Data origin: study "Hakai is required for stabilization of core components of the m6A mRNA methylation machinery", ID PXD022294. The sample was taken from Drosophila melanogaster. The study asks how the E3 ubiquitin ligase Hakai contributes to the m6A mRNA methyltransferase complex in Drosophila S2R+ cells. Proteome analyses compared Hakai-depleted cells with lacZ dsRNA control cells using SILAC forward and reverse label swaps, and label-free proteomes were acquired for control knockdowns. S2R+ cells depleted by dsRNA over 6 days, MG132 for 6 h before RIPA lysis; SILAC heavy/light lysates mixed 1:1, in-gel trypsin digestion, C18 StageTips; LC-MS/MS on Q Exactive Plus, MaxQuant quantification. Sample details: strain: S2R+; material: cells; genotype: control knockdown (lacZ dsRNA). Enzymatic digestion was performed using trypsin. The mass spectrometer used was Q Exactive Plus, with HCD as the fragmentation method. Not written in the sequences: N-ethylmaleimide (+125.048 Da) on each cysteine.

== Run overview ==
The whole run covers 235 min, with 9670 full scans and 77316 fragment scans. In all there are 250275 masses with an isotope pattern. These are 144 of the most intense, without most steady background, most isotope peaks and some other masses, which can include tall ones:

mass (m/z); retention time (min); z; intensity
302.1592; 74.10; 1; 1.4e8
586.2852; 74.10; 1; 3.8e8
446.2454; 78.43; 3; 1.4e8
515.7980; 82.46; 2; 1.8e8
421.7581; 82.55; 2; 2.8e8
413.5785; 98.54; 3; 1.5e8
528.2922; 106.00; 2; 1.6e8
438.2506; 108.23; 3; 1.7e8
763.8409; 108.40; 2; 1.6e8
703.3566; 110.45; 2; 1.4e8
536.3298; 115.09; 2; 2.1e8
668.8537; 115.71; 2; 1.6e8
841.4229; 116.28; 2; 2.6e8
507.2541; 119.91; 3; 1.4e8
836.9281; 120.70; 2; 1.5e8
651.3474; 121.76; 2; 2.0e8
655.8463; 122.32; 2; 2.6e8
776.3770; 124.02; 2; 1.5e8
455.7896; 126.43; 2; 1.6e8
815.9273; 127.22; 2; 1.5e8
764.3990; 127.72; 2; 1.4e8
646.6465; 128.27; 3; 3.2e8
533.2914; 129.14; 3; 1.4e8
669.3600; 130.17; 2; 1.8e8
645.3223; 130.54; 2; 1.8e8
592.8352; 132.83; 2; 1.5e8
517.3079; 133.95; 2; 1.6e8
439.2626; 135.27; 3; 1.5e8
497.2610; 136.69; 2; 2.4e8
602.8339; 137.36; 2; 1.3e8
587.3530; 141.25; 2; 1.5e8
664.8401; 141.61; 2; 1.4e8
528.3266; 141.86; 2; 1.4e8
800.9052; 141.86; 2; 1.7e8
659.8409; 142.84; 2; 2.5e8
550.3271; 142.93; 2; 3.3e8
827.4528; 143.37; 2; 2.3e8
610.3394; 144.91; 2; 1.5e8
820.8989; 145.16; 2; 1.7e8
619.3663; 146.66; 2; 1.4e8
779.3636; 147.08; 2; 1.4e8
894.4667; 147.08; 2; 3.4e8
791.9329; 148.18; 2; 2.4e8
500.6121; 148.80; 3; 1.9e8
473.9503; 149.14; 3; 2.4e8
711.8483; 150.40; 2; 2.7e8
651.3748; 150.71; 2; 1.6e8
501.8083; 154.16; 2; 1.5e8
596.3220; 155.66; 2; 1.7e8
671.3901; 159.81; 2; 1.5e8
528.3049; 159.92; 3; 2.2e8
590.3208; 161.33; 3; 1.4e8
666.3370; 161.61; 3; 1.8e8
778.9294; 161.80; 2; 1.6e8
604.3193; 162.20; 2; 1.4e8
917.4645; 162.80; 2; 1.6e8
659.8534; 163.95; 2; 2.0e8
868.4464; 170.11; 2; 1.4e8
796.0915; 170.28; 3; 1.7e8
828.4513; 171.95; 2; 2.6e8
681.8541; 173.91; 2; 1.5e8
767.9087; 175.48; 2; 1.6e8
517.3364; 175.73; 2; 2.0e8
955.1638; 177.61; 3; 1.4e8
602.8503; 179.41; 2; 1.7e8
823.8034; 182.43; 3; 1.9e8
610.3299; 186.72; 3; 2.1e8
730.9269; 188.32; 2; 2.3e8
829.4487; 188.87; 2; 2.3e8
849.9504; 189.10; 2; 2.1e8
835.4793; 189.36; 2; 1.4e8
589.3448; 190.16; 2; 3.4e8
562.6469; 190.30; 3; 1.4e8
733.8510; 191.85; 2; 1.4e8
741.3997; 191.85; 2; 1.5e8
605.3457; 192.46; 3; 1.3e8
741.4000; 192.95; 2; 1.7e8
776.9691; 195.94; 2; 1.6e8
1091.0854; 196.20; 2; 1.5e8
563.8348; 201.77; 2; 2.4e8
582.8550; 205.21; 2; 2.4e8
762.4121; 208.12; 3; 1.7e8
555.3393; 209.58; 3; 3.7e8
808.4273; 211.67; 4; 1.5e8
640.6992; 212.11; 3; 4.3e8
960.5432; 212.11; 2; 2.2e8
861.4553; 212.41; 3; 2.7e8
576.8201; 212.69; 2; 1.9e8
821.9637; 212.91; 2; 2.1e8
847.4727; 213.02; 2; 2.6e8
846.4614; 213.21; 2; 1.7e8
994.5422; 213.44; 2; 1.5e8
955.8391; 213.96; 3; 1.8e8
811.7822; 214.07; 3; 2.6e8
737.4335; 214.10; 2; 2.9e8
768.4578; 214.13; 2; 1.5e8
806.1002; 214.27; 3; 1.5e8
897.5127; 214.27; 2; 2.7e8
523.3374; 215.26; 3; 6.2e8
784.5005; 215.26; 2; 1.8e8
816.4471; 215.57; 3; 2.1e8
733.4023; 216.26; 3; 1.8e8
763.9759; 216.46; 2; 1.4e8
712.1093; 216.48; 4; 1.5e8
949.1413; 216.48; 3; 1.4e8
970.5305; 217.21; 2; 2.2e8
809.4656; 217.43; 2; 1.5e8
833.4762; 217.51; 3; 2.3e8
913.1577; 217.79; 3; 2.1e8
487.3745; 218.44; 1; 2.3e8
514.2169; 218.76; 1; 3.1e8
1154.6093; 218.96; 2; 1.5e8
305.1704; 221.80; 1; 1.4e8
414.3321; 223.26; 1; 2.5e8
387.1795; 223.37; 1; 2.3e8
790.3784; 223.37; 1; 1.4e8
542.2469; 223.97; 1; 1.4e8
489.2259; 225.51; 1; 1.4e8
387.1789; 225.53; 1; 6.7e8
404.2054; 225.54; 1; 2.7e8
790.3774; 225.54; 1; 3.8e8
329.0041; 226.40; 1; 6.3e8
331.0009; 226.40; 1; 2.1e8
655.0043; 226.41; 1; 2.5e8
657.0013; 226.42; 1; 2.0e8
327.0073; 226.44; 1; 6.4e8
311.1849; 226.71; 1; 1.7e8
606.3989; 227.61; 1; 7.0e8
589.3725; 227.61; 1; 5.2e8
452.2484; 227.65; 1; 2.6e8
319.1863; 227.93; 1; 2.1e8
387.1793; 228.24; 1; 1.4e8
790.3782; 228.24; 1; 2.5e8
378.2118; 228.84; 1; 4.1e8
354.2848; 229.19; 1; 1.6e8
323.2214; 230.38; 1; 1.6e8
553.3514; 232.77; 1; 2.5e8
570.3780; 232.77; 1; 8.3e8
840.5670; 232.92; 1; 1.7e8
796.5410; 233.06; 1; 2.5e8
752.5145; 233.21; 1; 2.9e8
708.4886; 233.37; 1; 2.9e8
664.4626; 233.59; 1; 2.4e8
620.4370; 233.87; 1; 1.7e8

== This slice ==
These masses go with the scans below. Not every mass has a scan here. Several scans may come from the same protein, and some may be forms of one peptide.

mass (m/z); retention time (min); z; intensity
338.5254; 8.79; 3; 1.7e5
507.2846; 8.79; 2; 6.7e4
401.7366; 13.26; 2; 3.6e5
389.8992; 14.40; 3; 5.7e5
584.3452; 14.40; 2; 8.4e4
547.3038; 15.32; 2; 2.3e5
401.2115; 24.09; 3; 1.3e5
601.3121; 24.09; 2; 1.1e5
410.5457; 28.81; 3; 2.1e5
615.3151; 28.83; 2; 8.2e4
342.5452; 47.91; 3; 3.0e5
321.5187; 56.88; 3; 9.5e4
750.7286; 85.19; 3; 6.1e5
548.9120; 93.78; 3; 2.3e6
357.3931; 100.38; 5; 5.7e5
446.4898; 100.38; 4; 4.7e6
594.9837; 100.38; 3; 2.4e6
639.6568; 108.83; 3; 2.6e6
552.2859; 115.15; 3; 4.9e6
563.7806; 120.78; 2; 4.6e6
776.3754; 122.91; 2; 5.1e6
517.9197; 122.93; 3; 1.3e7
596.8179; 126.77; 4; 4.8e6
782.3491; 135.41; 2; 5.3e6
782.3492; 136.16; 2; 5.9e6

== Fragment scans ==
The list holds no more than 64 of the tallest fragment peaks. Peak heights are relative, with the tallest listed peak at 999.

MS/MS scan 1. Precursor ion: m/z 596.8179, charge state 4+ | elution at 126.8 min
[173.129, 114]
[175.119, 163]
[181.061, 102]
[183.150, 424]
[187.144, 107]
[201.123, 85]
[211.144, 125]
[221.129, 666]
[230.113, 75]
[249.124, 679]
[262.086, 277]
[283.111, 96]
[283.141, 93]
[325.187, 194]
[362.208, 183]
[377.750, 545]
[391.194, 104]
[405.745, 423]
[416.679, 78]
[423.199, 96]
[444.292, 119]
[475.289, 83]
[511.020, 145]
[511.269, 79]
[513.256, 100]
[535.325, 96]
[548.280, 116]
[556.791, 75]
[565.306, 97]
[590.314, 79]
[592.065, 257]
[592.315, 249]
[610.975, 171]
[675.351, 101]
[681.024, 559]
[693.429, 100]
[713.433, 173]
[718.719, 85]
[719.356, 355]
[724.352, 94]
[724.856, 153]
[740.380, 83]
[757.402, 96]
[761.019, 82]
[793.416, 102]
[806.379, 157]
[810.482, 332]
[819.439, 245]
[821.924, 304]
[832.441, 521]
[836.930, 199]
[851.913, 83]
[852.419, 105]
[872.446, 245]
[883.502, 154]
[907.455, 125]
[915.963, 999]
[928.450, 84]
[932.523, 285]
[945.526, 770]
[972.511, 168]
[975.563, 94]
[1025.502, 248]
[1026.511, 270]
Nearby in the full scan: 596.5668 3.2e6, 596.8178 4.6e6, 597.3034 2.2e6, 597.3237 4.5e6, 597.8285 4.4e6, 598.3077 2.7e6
Suggested sequence: QTLPISTEEEETRDLRLPQK via the M+1 peak
P(correct): 90%
Alternatives: none in contention
Source protein: Zinc finger protein on ecdysone puffs (Pep, P41073)
Peak assignments:
y6^2	377.750
y12^2	757.402
y13^2	821.924
y13^3	548.280
y14^2	872.446
y15^2	915.963
y15^3	610.975
y16^2	972.511
y17^3	681.024
y17^4	511.020
y18^3	718.719
b2	230.113
y15-17^2	907.455
b3-18	325.187
b5-18	535.325
b14-18^2	806.379
p-18^4	592.065
p-17^4	592.315
y17^4 iso1	511.269

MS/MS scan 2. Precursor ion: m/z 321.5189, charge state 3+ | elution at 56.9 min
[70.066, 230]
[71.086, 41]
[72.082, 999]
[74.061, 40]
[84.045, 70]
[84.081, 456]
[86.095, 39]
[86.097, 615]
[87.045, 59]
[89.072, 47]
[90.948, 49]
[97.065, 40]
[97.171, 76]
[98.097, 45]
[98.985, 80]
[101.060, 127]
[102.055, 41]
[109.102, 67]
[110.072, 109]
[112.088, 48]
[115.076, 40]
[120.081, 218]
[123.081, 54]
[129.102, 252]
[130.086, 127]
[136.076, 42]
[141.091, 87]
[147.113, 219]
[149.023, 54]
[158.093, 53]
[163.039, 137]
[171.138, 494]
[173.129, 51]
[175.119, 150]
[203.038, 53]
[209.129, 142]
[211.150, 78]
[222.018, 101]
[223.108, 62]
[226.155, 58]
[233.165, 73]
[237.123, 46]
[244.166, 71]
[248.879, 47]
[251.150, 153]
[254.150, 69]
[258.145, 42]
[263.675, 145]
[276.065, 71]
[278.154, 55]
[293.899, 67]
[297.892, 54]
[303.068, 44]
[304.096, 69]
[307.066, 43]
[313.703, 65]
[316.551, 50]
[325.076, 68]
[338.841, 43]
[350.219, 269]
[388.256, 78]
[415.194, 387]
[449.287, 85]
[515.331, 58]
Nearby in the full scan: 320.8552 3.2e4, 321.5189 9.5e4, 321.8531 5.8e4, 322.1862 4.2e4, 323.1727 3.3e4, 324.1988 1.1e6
Suggested sequence: no reliable match

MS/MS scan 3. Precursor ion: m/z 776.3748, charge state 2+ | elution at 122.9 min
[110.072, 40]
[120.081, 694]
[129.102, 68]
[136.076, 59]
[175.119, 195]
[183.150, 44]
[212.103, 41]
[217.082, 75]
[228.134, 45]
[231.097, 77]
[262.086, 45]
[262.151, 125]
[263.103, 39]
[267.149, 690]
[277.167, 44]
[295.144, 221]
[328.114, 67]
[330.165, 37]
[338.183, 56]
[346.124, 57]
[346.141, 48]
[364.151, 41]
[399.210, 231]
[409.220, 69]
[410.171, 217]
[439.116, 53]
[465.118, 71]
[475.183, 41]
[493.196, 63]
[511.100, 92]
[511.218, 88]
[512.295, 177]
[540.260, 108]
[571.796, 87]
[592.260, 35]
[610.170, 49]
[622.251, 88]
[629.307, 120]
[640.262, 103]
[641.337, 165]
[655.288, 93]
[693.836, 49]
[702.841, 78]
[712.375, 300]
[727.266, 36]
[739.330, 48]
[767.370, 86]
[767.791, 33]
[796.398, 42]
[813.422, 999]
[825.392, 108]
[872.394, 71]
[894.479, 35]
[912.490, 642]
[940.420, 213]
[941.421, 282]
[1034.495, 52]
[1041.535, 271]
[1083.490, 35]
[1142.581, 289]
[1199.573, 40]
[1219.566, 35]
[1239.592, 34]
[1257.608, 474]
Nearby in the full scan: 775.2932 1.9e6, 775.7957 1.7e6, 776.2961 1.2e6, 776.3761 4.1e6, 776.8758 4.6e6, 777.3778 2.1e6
Suggested sequence: FFDTEVTAEIHSR
P(correct): 99%
Alternatives: none in contention
Source protein: Zinc finger protein on ecdysone puffs (Pep, P41073)
Peak assignments:
y1	175.119
y2	262.151
y3	399.210
y4	512.295
y5	641.337
y6	712.375
y7	813.422
y8	912.490
y9	1041.535
y10	1142.581
y10^2	571.796
y11	1257.608
y11^2	629.307
y12^2	702.841
b2	295.144
b3	410.171
b4	511.218
b5	640.262
b6	739.330
y7-17	796.398
y8-18	894.479
y11-18	1239.592
y12-18^2	693.836
b5-18	622.251
a2	267.149
p-18^2	767.370
internal-DT	217.082
internal-TE	231.097
internal-FD	263.103
internal-DTE-18	328.114
internal-TEV	330.165
internal-IHS	338.183
internal-DTE	346.124
internal-FDT-18	346.141
internal-FDT	364.151
internal-FDTE	493.196
imm. H	110.072
imm. F	120.081

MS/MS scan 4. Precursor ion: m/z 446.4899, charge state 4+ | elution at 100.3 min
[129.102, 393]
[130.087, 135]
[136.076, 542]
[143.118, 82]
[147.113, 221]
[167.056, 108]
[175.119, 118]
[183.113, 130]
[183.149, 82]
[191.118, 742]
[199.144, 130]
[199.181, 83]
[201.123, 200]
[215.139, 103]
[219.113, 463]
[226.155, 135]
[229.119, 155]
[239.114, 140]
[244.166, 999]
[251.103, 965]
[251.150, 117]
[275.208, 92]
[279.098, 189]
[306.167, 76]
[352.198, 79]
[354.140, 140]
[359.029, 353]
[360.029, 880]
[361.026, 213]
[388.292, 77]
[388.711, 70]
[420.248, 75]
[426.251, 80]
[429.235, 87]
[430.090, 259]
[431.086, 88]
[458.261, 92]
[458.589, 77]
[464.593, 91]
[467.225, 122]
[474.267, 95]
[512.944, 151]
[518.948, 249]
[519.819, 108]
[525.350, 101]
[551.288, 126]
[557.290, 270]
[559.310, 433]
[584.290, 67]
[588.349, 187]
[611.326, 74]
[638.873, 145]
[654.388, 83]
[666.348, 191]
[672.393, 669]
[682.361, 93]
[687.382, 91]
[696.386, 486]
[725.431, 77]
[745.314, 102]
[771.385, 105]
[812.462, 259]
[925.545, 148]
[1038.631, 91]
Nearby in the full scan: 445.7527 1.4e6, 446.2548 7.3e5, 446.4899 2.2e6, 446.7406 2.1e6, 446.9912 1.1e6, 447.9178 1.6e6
Suggested sequence: IDYDTHLLSAEHLKK
P(correct): 99%
Alternatives: none in contention
Source protein: Zinc finger protein on ecdysone puffs (Pep, P41073)
Peak assignments:
y1	147.113
y2	275.208
y3	388.292
y4	525.350
y5	654.388
y6	725.431
y7	812.462
y8	925.545
y9	1038.631
y9^2	519.819
y10^2	588.349
y11^2	638.873
y11^3	426.251
y12^2	696.386
y12^3	464.593
y13^3	518.948
y14^3	557.290
b2	229.119
b6	745.314
y1-18	129.102
y1-17	130.087
y12-18^2	687.382
a2	201.123
internal-THL	352.198
internal-DTH	354.140
internal-DTHL	467.225
imm. Y	136.076

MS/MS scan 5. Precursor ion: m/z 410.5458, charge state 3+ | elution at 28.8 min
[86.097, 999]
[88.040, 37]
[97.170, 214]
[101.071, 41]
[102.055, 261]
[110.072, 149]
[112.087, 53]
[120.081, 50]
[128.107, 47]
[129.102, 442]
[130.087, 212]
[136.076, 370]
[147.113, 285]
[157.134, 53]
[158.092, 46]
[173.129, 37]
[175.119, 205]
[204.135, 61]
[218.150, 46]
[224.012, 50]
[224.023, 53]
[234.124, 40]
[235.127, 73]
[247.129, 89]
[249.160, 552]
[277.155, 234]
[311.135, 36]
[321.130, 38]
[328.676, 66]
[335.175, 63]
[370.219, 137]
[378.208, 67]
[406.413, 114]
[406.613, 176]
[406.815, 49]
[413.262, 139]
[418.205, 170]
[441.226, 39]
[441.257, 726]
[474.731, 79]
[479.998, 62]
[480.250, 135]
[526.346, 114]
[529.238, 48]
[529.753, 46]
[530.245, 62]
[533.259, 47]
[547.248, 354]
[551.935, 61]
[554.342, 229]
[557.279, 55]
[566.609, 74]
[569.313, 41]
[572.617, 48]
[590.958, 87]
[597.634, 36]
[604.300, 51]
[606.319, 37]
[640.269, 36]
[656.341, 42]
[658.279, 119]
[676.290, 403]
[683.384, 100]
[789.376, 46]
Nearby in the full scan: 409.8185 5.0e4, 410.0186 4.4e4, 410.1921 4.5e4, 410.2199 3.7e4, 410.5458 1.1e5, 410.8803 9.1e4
Suggested sequence: RAAAALEENER
P(correct): 99%
Alternatives: none in contention
Source protein: Zinc finger protein on ecdysone puffs (Pep, P41073)
Peak assignments:
y1	175.119
y3	418.205
y4	547.248
y5	676.290
y6	789.376
b4	370.219
b5	441.257
b6	554.342
b7	683.384
y1-17	158.092
y4-18	529.238
y5-18	658.279
a5	413.262
a6	526.346
imm. L/I	86.097
imm. E	102.055
imm. R-17	112.087

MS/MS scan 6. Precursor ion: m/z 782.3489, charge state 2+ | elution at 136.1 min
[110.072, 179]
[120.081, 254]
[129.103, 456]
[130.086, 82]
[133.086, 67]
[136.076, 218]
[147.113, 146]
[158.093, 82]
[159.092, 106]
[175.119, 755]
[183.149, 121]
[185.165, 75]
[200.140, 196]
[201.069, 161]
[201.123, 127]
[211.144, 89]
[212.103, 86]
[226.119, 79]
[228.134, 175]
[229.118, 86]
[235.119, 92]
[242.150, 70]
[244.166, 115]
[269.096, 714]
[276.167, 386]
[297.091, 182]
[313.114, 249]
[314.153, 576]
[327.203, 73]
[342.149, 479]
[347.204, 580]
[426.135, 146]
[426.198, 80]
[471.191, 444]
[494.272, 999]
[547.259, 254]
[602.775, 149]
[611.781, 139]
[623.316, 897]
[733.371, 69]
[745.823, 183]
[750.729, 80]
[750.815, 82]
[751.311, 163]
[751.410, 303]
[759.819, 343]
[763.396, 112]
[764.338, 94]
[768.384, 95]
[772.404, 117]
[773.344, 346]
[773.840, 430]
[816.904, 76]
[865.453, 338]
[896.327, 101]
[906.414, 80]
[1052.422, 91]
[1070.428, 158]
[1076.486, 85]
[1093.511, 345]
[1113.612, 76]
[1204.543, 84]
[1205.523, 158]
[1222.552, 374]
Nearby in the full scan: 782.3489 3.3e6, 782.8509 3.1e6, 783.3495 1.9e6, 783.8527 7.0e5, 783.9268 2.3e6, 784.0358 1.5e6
Suggested sequence: CIECNKEFATR
P(correct): 99%
Alternatives: none in contention
Source protein: Zinc finger protein on ecdysone puffs (Pep, P41073)
Peak assignments:
y1	175.119
y2	276.167
y3	347.204
y4	494.272
y5	623.316
y6	751.410
y7	865.453
y8	1093.511
y8^2	547.259
y9	1222.552
y9^2	611.781
b2	342.149
b3	471.191
b7	1070.428
y1-17	158.093
y8-17	1076.486
y9-18	1204.543
y9-17	1205.523
y9-18^2	602.775
b7-18	1052.422
a1	201.069
a2	314.153
p-18^2	773.344
p-17^2	773.840
imm. F	120.081

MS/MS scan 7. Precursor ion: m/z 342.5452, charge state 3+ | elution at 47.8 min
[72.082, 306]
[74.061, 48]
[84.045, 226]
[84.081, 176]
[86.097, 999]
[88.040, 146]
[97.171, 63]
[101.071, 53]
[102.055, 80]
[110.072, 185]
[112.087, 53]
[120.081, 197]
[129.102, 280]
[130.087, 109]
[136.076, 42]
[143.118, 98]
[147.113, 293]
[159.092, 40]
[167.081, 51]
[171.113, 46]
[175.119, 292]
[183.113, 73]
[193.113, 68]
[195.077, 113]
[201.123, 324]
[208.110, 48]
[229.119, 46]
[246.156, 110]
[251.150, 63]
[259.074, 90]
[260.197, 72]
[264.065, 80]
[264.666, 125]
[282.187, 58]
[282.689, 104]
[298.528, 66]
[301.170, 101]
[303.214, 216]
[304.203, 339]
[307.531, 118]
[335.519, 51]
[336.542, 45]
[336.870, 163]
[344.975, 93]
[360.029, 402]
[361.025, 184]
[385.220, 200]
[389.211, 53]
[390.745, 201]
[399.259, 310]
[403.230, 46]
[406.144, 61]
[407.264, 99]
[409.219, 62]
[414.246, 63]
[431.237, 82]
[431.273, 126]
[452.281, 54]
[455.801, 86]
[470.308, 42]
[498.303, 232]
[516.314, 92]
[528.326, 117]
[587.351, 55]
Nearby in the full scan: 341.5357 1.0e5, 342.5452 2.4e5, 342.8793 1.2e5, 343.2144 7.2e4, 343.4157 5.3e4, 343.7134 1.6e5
Suggested sequence: DLRLPQKR
P(correct): 99%
Alternatives: none in contention
Source protein: Zinc finger protein on ecdysone puffs (Pep, P41073)
Peak assignments:
y1	175.119
y2	303.214
y3	431.273
y4	528.326
y4^2	264.666
y6^2	399.259
y7^2	455.801
y7^3	304.203
b2	229.119
b3	385.220
b3^2	193.113
b4	498.303
y3-17	414.246
y6-17^2	390.745
a1	88.040
a2	201.123
a4	470.308
p-18^3	336.542
p-17^3	336.870
imm. Q-17	84.045
imm. K-17	84.081
imm. L/I	86.097
imm. Q	101.071
imm. R-17	112.087

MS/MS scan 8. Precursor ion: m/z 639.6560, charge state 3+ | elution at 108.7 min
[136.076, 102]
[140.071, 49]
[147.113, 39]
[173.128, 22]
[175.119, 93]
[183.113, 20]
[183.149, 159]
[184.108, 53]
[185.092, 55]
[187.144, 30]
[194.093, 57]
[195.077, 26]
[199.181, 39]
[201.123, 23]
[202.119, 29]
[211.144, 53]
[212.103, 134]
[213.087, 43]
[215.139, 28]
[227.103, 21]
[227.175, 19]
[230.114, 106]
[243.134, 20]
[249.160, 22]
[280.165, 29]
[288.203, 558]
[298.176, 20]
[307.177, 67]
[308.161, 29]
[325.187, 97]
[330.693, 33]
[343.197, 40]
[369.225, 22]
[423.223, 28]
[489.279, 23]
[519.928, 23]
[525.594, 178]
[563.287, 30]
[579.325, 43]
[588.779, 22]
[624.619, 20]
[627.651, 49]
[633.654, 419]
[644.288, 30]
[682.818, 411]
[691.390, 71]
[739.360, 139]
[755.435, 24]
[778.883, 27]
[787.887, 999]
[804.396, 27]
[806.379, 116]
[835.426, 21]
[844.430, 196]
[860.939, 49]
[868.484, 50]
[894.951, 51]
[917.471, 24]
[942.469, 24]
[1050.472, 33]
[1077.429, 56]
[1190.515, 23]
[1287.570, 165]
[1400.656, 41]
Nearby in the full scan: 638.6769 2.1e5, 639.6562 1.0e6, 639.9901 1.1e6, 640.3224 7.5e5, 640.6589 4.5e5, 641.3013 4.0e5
Suggested sequence: QTLPISTEEEETRDLR
P(correct): 99%
Alternatives: none in contention
Source protein: Zinc finger protein on ecdysone puffs (Pep, P41073)
Peak assignments:
y1	175.119
y2	288.203
y3^2	202.119
y5^2	330.693
y9^2	588.779
y11^2	682.818
y12^2	739.360
y13^2	787.887
y13^3	525.594
y14^2	844.430
y14^3	563.287
y15^2	894.951
b2	230.114
b3	343.197
y13-18^2	778.883
y14-18^2	835.426
b2-18	212.103
b2-17	213.087
b3-18	325.187
b4-17	423.223
b14-18^2	806.379
p-18^3	633.654
internal-IS-28	173.128
internal-IS-18	183.113
internal-LP-28	183.149
internal-TL-28	187.144
internal-IS	201.123
internal-LP	211.144
internal-TL	215.139
internal-PIS-18	280.165
internal-PIS	298.176

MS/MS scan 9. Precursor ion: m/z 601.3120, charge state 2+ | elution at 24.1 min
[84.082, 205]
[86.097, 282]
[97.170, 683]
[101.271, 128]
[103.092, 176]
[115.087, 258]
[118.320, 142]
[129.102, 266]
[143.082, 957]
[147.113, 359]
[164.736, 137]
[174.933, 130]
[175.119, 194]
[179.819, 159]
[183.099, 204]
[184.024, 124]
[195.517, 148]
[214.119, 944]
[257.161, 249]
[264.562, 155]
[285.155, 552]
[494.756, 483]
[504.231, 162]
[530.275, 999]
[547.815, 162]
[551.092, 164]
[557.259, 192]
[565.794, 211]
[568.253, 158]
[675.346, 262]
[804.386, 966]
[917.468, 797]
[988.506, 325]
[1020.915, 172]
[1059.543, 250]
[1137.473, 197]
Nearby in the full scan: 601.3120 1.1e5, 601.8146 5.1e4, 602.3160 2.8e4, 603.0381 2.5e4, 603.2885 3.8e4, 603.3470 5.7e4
Suggested sequence: AAAALEENERK
P(correct): 99%
Alternatives: none in contention
Source protein: Zinc finger protein on ecdysone puffs (Pep, P41073)
Peak assignments:
y1	147.113
y5	675.346
y6	804.386
y7	917.468
y8	988.506
y8^2	494.756
y9	1059.543
y9^2	530.275
y10^2	565.794
b2	143.082
b3	214.119
b4	285.155
y1-18	129.102
a2	115.087
a4	257.161
imm. K-17	84.082
imm. L/I	86.097

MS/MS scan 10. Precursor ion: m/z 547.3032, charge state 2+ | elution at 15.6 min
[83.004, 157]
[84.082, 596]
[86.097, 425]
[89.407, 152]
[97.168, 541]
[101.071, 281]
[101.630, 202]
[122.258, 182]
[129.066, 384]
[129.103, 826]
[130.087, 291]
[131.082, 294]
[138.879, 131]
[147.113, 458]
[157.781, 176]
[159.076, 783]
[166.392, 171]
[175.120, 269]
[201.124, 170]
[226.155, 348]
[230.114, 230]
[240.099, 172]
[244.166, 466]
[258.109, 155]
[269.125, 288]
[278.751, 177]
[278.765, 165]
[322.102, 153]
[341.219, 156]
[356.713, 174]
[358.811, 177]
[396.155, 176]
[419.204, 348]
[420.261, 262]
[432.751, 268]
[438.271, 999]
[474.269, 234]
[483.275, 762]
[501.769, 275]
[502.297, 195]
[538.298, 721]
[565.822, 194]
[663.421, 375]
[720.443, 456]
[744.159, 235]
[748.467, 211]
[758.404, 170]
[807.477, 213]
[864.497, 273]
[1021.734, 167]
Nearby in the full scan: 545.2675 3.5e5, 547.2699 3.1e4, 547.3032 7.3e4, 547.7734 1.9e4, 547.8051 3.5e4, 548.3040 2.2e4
Suggested sequence: GATGSGPKPPPK
P(correct): 99%
Alternatives: none in contention
Source protein: Zinc finger protein on ecdysone puffs (Pep, P41073)
Peak assignments:
y1	147.113
y2	244.166
y3	341.219
y4	438.271
y6	663.421
y7	720.443
y8	807.477
y9	864.497
y9^2	432.751
y10^2	483.275
b2	129.066
b3	230.114
y1-18	129.103
y1-17	130.087
y2-18	226.155
y4-18	420.261
y10-18^2	474.269
b4-18	269.125
a2	101.071
p-18^2	538.298
internal-TG-28	131.082
internal-TG	159.076
imm. K-17	84.082

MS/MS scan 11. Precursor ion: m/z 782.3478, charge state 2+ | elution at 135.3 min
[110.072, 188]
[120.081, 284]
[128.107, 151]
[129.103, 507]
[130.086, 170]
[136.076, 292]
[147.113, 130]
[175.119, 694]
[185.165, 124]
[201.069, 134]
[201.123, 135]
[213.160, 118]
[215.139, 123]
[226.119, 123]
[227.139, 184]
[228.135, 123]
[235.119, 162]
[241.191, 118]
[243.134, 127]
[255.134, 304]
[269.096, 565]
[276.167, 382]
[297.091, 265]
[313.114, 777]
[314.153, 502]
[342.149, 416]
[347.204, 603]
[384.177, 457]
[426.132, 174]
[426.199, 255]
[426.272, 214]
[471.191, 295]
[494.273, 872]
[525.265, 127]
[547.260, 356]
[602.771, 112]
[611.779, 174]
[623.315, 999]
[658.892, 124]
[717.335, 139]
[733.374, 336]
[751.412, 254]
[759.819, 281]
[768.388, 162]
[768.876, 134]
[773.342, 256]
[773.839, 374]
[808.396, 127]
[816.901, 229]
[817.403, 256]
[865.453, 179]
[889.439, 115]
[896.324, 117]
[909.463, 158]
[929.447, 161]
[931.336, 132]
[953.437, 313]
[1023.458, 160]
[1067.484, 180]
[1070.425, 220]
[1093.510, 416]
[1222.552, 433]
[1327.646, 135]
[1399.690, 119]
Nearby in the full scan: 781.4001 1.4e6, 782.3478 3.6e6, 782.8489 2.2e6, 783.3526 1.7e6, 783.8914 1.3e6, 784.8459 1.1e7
The same precursor as scan 6. Shared peaks include that scan's y4, y5, y6, y7, y8, y8^2, y9 and y9^2.
Suggested sequence: CIECNKEFATR
P(correct): 99%
Alternatives: none in contention
Source protein: Zinc finger protein on ecdysone puffs (Pep, P41073)
Peak assignments:
y1	175.119
y2	276.167
y3	347.204
y4	494.273
y5	623.315
y6	751.412
y7	865.453
y8	1093.510
y8^2	547.260
y9	1222.552
y9^2	611.779
b2	342.149
b3	471.191
b7	1070.425
y9-18^2	602.771
a1	201.069
a2	314.153
p-18^2	773.342
p-17^2	773.839
internal-IE-28	215.139
internal-IE	243.134
imm. F	120.081

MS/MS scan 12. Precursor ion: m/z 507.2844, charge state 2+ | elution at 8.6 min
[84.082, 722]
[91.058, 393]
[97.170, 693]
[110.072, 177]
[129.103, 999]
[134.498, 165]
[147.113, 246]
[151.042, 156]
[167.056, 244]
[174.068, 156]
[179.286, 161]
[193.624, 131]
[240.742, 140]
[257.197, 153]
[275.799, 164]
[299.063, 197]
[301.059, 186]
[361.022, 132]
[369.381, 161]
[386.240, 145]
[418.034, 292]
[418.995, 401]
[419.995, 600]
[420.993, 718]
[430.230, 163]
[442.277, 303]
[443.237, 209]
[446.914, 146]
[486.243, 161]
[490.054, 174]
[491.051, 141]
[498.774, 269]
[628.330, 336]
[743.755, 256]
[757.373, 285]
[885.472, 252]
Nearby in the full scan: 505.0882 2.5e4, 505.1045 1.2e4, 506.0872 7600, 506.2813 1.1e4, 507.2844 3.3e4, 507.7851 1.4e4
Suggested sequence: KKEPTPGEK
P(correct): 99%
Alternatives: none in contention
Source protein: Zinc finger protein on ecdysone puffs (Pep, P41073)
Peak assignments:
y1	147.113
y4	430.230
y6	628.330
y7	757.373
y8	885.472
y8^2	443.237
b2	257.197
b3	386.240
y1-18	129.103
p-17^2	498.774
imm. K-17	84.082

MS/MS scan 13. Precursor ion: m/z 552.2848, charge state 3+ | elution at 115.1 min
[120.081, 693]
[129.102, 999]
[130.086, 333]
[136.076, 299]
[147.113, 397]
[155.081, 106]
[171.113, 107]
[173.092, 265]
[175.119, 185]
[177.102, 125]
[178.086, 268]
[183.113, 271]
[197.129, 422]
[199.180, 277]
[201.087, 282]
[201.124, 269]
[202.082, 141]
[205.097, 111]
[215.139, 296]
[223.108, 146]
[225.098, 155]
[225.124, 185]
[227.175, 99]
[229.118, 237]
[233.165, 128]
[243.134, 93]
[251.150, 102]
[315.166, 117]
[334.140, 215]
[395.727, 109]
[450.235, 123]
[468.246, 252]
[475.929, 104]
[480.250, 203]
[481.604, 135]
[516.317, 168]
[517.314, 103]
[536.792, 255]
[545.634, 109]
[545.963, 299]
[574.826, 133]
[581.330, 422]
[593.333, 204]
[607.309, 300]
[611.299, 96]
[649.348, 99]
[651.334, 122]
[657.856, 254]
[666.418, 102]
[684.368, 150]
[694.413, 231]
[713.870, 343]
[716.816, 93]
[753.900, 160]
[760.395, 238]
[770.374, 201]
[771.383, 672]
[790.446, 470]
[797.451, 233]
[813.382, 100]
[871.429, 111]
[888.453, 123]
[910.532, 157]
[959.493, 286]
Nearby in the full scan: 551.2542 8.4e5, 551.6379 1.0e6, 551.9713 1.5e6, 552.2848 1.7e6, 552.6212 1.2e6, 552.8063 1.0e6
Relative to scan 4, the neutral mass is about 128.10 Da lighter. Shared peaks include scan 4's b2 and y1. Moved by the same mass, divided by the ion's charge: that scan's y7 to 684.368 (y6 here), y8 to 797.451 (y7 here), y9 to 910.532 (y8 here), y11^2 to 574.826 (y10^2 here).
Suggested sequence: IDYDTHLLSAEHLK
P(correct): 99%
Alternatives: none in contention
Source protein: Zinc finger protein on ecdysone puffs (Pep, P41073)
Peak assignments:
y1	147.113
y6	684.368
y7	797.451
y8	910.532
y10^2	574.826
y12^2	713.870
y13^2	771.383
b2	229.118
y1-18	129.102
y1-17	130.086
a2	201.124
imm. Y	136.076

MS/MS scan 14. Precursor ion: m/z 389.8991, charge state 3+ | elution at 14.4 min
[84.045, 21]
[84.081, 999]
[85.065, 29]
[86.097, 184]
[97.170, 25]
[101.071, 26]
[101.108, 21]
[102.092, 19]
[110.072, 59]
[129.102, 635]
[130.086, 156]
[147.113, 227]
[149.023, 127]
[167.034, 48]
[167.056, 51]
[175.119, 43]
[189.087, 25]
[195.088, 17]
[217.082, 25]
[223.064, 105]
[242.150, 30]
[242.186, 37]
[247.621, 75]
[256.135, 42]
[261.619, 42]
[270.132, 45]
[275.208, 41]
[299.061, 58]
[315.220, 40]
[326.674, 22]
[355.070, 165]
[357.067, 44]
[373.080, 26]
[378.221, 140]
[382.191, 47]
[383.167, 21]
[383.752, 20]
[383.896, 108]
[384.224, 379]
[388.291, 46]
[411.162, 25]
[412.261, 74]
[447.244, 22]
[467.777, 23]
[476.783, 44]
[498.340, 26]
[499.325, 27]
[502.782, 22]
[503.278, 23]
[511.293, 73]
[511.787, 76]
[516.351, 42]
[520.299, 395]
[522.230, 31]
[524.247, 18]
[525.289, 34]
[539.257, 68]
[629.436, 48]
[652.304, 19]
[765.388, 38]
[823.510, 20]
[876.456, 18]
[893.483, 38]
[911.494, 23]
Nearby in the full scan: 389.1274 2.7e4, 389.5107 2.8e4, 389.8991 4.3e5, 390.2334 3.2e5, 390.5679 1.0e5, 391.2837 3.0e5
Suggested sequence: KSEGHLQLKK
P(correct): 99%
Alternatives: none in contention
Source protein: Zinc finger protein on ecdysone puffs (Pep, P41073)
Peak assignments:
y1	147.113
y2	275.208
y3	388.291
y4	516.351
y5	629.436
y5^2	315.220
y6^2	383.752
y7	823.510
y7^2	412.261
y8^2	476.783
y9^2	520.299
b5	539.257
b5^2	270.132
b6^2	326.674
b8	893.483
b8^2	447.244
b9^2	511.293
y1-18	129.102
y1-17	130.086
y4-18	498.340
y4-17	499.325
y8-18^2	467.777
y9-17^2	511.787
b5-17	522.230
b5-17^2	261.619
b7-17^2	382.191
b8-17	876.456
b9-17^2	502.782
a1	101.108
p-18^3	383.896
p-17^3	384.224
internal-SE-28	189.087
internal-GH	195.088
internal-SE	217.082
internal-LQ	242.150
internal-LK	242.186
internal-SEGH	411.162
imm. E-18	84.045
imm. K-17	84.081
imm. L/I	86.097
imm. Q	101.071
imm. H	110.072

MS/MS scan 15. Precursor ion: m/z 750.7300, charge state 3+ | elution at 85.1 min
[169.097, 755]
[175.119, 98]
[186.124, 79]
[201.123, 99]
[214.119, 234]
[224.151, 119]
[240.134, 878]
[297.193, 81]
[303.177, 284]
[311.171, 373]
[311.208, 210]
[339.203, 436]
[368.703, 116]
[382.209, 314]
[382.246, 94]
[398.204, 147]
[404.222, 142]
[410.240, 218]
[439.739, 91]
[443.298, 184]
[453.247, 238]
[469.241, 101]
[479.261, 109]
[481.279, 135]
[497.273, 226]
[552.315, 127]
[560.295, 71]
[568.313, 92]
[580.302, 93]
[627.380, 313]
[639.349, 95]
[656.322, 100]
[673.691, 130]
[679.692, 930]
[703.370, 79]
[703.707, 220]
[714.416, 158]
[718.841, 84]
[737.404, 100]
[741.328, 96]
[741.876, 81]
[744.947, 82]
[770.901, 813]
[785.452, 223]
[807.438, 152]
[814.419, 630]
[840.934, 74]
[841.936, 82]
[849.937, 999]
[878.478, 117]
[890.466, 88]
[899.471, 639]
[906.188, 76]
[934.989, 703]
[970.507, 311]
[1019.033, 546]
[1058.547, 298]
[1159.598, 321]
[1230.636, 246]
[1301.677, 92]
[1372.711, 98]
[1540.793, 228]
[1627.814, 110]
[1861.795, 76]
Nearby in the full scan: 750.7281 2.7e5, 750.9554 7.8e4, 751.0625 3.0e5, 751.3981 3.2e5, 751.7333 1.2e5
Suggested sequence: AAAPAAVASPAAAATSADASPSPAKK
P(correct): 99%
Alternatives: none in contention
Source protein: Zinc finger protein on ecdysone puffs (Pep, P41073)
Peak assignments:
y4	443.298
y6	627.380
y7	714.416
y8	785.452
y11	1058.547
y12	1159.598
y12^2	580.302
y13	1230.636
y14	1301.677
y15	1372.711
y17	1540.793
y17^2	770.901
y18^2	814.419
y19^2	849.937
y20^2	899.471
y21^2	934.989
y22^2	970.507
y23^2	1019.033
y23^3	679.692
y24^3	703.370
b3	214.119
b4	311.171
b5	382.209
b6	453.247
b7	552.315
b10	807.438
b11	878.478
y19-18^2	840.934
y20-18^2	890.466
a3	186.124
internal-AP	169.097
internal-AAP	240.134
internal-PAK	297.193
internal-PAAV	339.203
internal-PAAVA	410.240
internal-PSPAK	481.279
internal-PAAVAS	497.273

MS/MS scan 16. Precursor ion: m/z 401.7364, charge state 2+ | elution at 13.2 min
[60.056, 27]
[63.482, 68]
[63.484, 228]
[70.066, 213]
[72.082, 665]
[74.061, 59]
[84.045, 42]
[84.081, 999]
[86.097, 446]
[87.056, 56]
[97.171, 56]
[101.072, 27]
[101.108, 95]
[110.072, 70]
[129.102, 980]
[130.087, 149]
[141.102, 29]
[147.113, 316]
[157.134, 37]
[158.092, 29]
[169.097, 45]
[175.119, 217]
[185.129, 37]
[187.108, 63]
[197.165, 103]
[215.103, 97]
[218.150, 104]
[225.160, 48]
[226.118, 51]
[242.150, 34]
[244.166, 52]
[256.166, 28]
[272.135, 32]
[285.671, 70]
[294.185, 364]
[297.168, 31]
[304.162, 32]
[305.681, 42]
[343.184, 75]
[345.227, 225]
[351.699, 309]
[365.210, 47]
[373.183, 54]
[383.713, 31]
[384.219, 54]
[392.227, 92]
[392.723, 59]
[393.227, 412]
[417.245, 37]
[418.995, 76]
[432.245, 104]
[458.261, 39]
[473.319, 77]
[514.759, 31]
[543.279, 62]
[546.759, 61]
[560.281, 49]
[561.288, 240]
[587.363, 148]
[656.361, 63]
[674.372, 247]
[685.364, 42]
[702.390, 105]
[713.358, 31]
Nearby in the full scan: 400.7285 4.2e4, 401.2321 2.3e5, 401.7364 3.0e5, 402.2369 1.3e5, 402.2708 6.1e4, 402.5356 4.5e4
Suggested sequence: KIESPTK
P(correct): 85%
Alternatives: none in contention
Source protein: Zinc finger protein on ecdysone puffs (Pep, P41073)
Peak assignments:
y1	147.113
y4	432.245
y5	561.288
y6	674.372
b4	458.261
b6	656.361
y1-18	129.102
y1-17	130.087
y5-18	543.279
b2-17	225.160
a1	101.108
p-17^2	393.227
imm. P	70.066
imm. T	74.061
imm. E-18	84.045
imm. K-17	84.081
imm. L/I	86.097

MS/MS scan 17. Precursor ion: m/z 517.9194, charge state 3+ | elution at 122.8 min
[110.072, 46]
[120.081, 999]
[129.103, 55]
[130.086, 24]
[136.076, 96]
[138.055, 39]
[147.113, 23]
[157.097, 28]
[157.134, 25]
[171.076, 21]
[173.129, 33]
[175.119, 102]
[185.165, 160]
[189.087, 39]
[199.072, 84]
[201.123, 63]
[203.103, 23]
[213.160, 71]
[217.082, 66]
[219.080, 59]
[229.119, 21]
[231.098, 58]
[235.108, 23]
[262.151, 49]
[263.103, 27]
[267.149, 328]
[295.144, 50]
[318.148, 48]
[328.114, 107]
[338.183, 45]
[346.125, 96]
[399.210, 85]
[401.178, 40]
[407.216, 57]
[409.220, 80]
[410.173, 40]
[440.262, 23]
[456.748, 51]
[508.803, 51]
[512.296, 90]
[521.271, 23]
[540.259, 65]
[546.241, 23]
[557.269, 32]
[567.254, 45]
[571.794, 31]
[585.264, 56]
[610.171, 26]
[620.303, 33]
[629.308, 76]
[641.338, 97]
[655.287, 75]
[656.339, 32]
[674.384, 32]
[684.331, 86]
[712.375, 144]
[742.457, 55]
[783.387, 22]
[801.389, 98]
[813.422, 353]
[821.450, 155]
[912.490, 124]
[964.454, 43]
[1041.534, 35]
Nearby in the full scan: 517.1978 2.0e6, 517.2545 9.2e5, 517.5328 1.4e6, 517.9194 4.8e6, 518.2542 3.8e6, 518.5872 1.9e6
The same neutral mass as scan 3, in a different charge state and at about the same time. Recurring here: scan 3's y4, y5, y6, y7, y8, y9, y10^2 and y11^2.
Suggested sequence: FFDTEVTAEIHSR
P(correct): 99%
Alternatives: none in contention
Source protein: Zinc finger protein on ecdysone puffs (Pep, P41073)
Peak assignments:
y1	175.119
y2	262.151
y3	399.210
y4	512.296
y5	641.338
y6	712.375
y7	813.422
y7^2	407.216
y8	912.490
y8^2	456.748
y9	1041.534
y9^2	521.271
y10^2	571.794
y11^2	629.308
b2	295.144
b3	410.173
y11-18^2	620.303
a2	267.149
internal-VT-28	173.129
internal-DT-28	189.087
internal-DT-18	199.072
internal-VT	201.123
internal-TE-28	203.103
internal-DT	217.082
internal-EV	229.119
internal-TE	231.098
internal-FD-28	235.108
internal-FD	263.103
internal-DTE-18	328.114
internal-IHS	338.183
internal-DTE	346.125
imm. H	110.072
imm. F	120.081

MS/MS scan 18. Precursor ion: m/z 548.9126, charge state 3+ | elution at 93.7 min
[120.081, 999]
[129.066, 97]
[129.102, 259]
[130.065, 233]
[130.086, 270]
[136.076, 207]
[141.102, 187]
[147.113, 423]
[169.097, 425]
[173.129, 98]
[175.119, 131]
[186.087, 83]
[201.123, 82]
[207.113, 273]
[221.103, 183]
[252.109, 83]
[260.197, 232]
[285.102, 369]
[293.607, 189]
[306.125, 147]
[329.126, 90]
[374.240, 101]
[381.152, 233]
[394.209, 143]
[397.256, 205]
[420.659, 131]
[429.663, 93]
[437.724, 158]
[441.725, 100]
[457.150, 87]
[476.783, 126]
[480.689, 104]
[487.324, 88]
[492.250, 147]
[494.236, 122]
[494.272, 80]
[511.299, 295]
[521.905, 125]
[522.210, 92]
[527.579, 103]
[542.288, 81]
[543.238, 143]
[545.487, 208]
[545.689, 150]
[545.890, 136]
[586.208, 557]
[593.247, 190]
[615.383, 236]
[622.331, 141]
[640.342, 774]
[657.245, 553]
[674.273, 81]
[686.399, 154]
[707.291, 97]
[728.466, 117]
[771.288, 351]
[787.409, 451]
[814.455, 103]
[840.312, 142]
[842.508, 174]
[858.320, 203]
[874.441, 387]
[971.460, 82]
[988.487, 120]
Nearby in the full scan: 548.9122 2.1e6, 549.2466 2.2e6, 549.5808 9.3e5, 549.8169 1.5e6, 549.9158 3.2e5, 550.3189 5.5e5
Suggested sequence: HM[+15.9949]WDANSFENHIK
P(correct): 99%
Alternatives: none in contention
Source protein: Zinc finger protein on ecdysone puffs (Pep, P41073)
Peak assignments:
y1	147.113
y2	260.197
y3	397.256
y4	511.299
y5	640.342
y6	787.409
y6^2	394.209
y7	874.441
y7^2	437.724
y8	988.487
b2	285.102
b4	586.208
b4^2	293.607
b5	657.245
b5^2	329.126
b6	771.288
b7	858.320
b7^2	429.663
y1-18	129.102
y1-17	130.086
y4-17	494.272
y5-18	622.331
y8-17	971.460
b2-64	221.103
b4-64	522.210
b5-64	593.247
b6-64	707.291
b7-18	840.312
b7-18^2	420.659
p-64^3	527.579
p-17^3	543.238
internal-AN	186.087
internal-NH	252.109
internal-ENH	381.152
internal-ENHI	494.236
imm. F	120.081

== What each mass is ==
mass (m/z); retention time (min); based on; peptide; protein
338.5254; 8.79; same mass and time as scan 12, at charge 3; KKEPTPGEK; Pep
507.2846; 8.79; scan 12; KKEPTPGEK; Pep
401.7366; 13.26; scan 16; KIESPTK; Pep
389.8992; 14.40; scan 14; KSEGHLQLKK; Pep
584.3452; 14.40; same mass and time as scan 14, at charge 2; KSEGHLQLKK; Pep
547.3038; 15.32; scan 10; GATGSGPKPPPK; Pep
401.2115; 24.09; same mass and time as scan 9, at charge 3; AAAALEENERK; Pep
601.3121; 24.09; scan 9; AAAALEENERK; Pep
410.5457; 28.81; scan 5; RAAAALEENER; Pep
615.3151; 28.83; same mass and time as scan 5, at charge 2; RAAAALEENER; Pep
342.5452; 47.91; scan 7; DLRLPQKR; Pep
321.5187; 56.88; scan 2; unknown; -
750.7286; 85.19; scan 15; AAAPAAVASPAAAATSADASPSPAKK; Pep
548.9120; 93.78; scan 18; HM[+15.9949]WDANSFENHIK; Pep
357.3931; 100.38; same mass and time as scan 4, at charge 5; IDYDTHLLSAEHLKK; Pep
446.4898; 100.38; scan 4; IDYDTHLLSAEHLKK; Pep
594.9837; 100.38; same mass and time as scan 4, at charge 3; IDYDTHLLSAEHLKK; Pep
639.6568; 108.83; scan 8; QTLPISTEEEETRDLR; Pep
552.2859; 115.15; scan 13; IDYDTHLLSAEHLK; Pep
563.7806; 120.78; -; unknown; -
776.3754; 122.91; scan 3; FFDTEVTAEIHSR; Pep
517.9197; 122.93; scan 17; FFDTEVTAEIHSR; Pep
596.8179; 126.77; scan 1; QTLPISTEEEETRDLRLPQK via the M+1 peak; Pep
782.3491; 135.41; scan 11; CIECNKEFATR; Pep
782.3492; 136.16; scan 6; CIECNKEFATR; Pep

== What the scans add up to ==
- Scans 1, 3, 4, 5, 6, 7, 8, 9, 10, 11, 12, 13, 14, 15, 16, 17 and 18: 15 peptides of Zinc finger protein on ecdysone puffs (Pep, P41073). These scans cover residues 150-161, 189-204, 224-236, 306-315, 321-346, 360-380, 497-509, 534-545 and 665-690 of its 716 residues.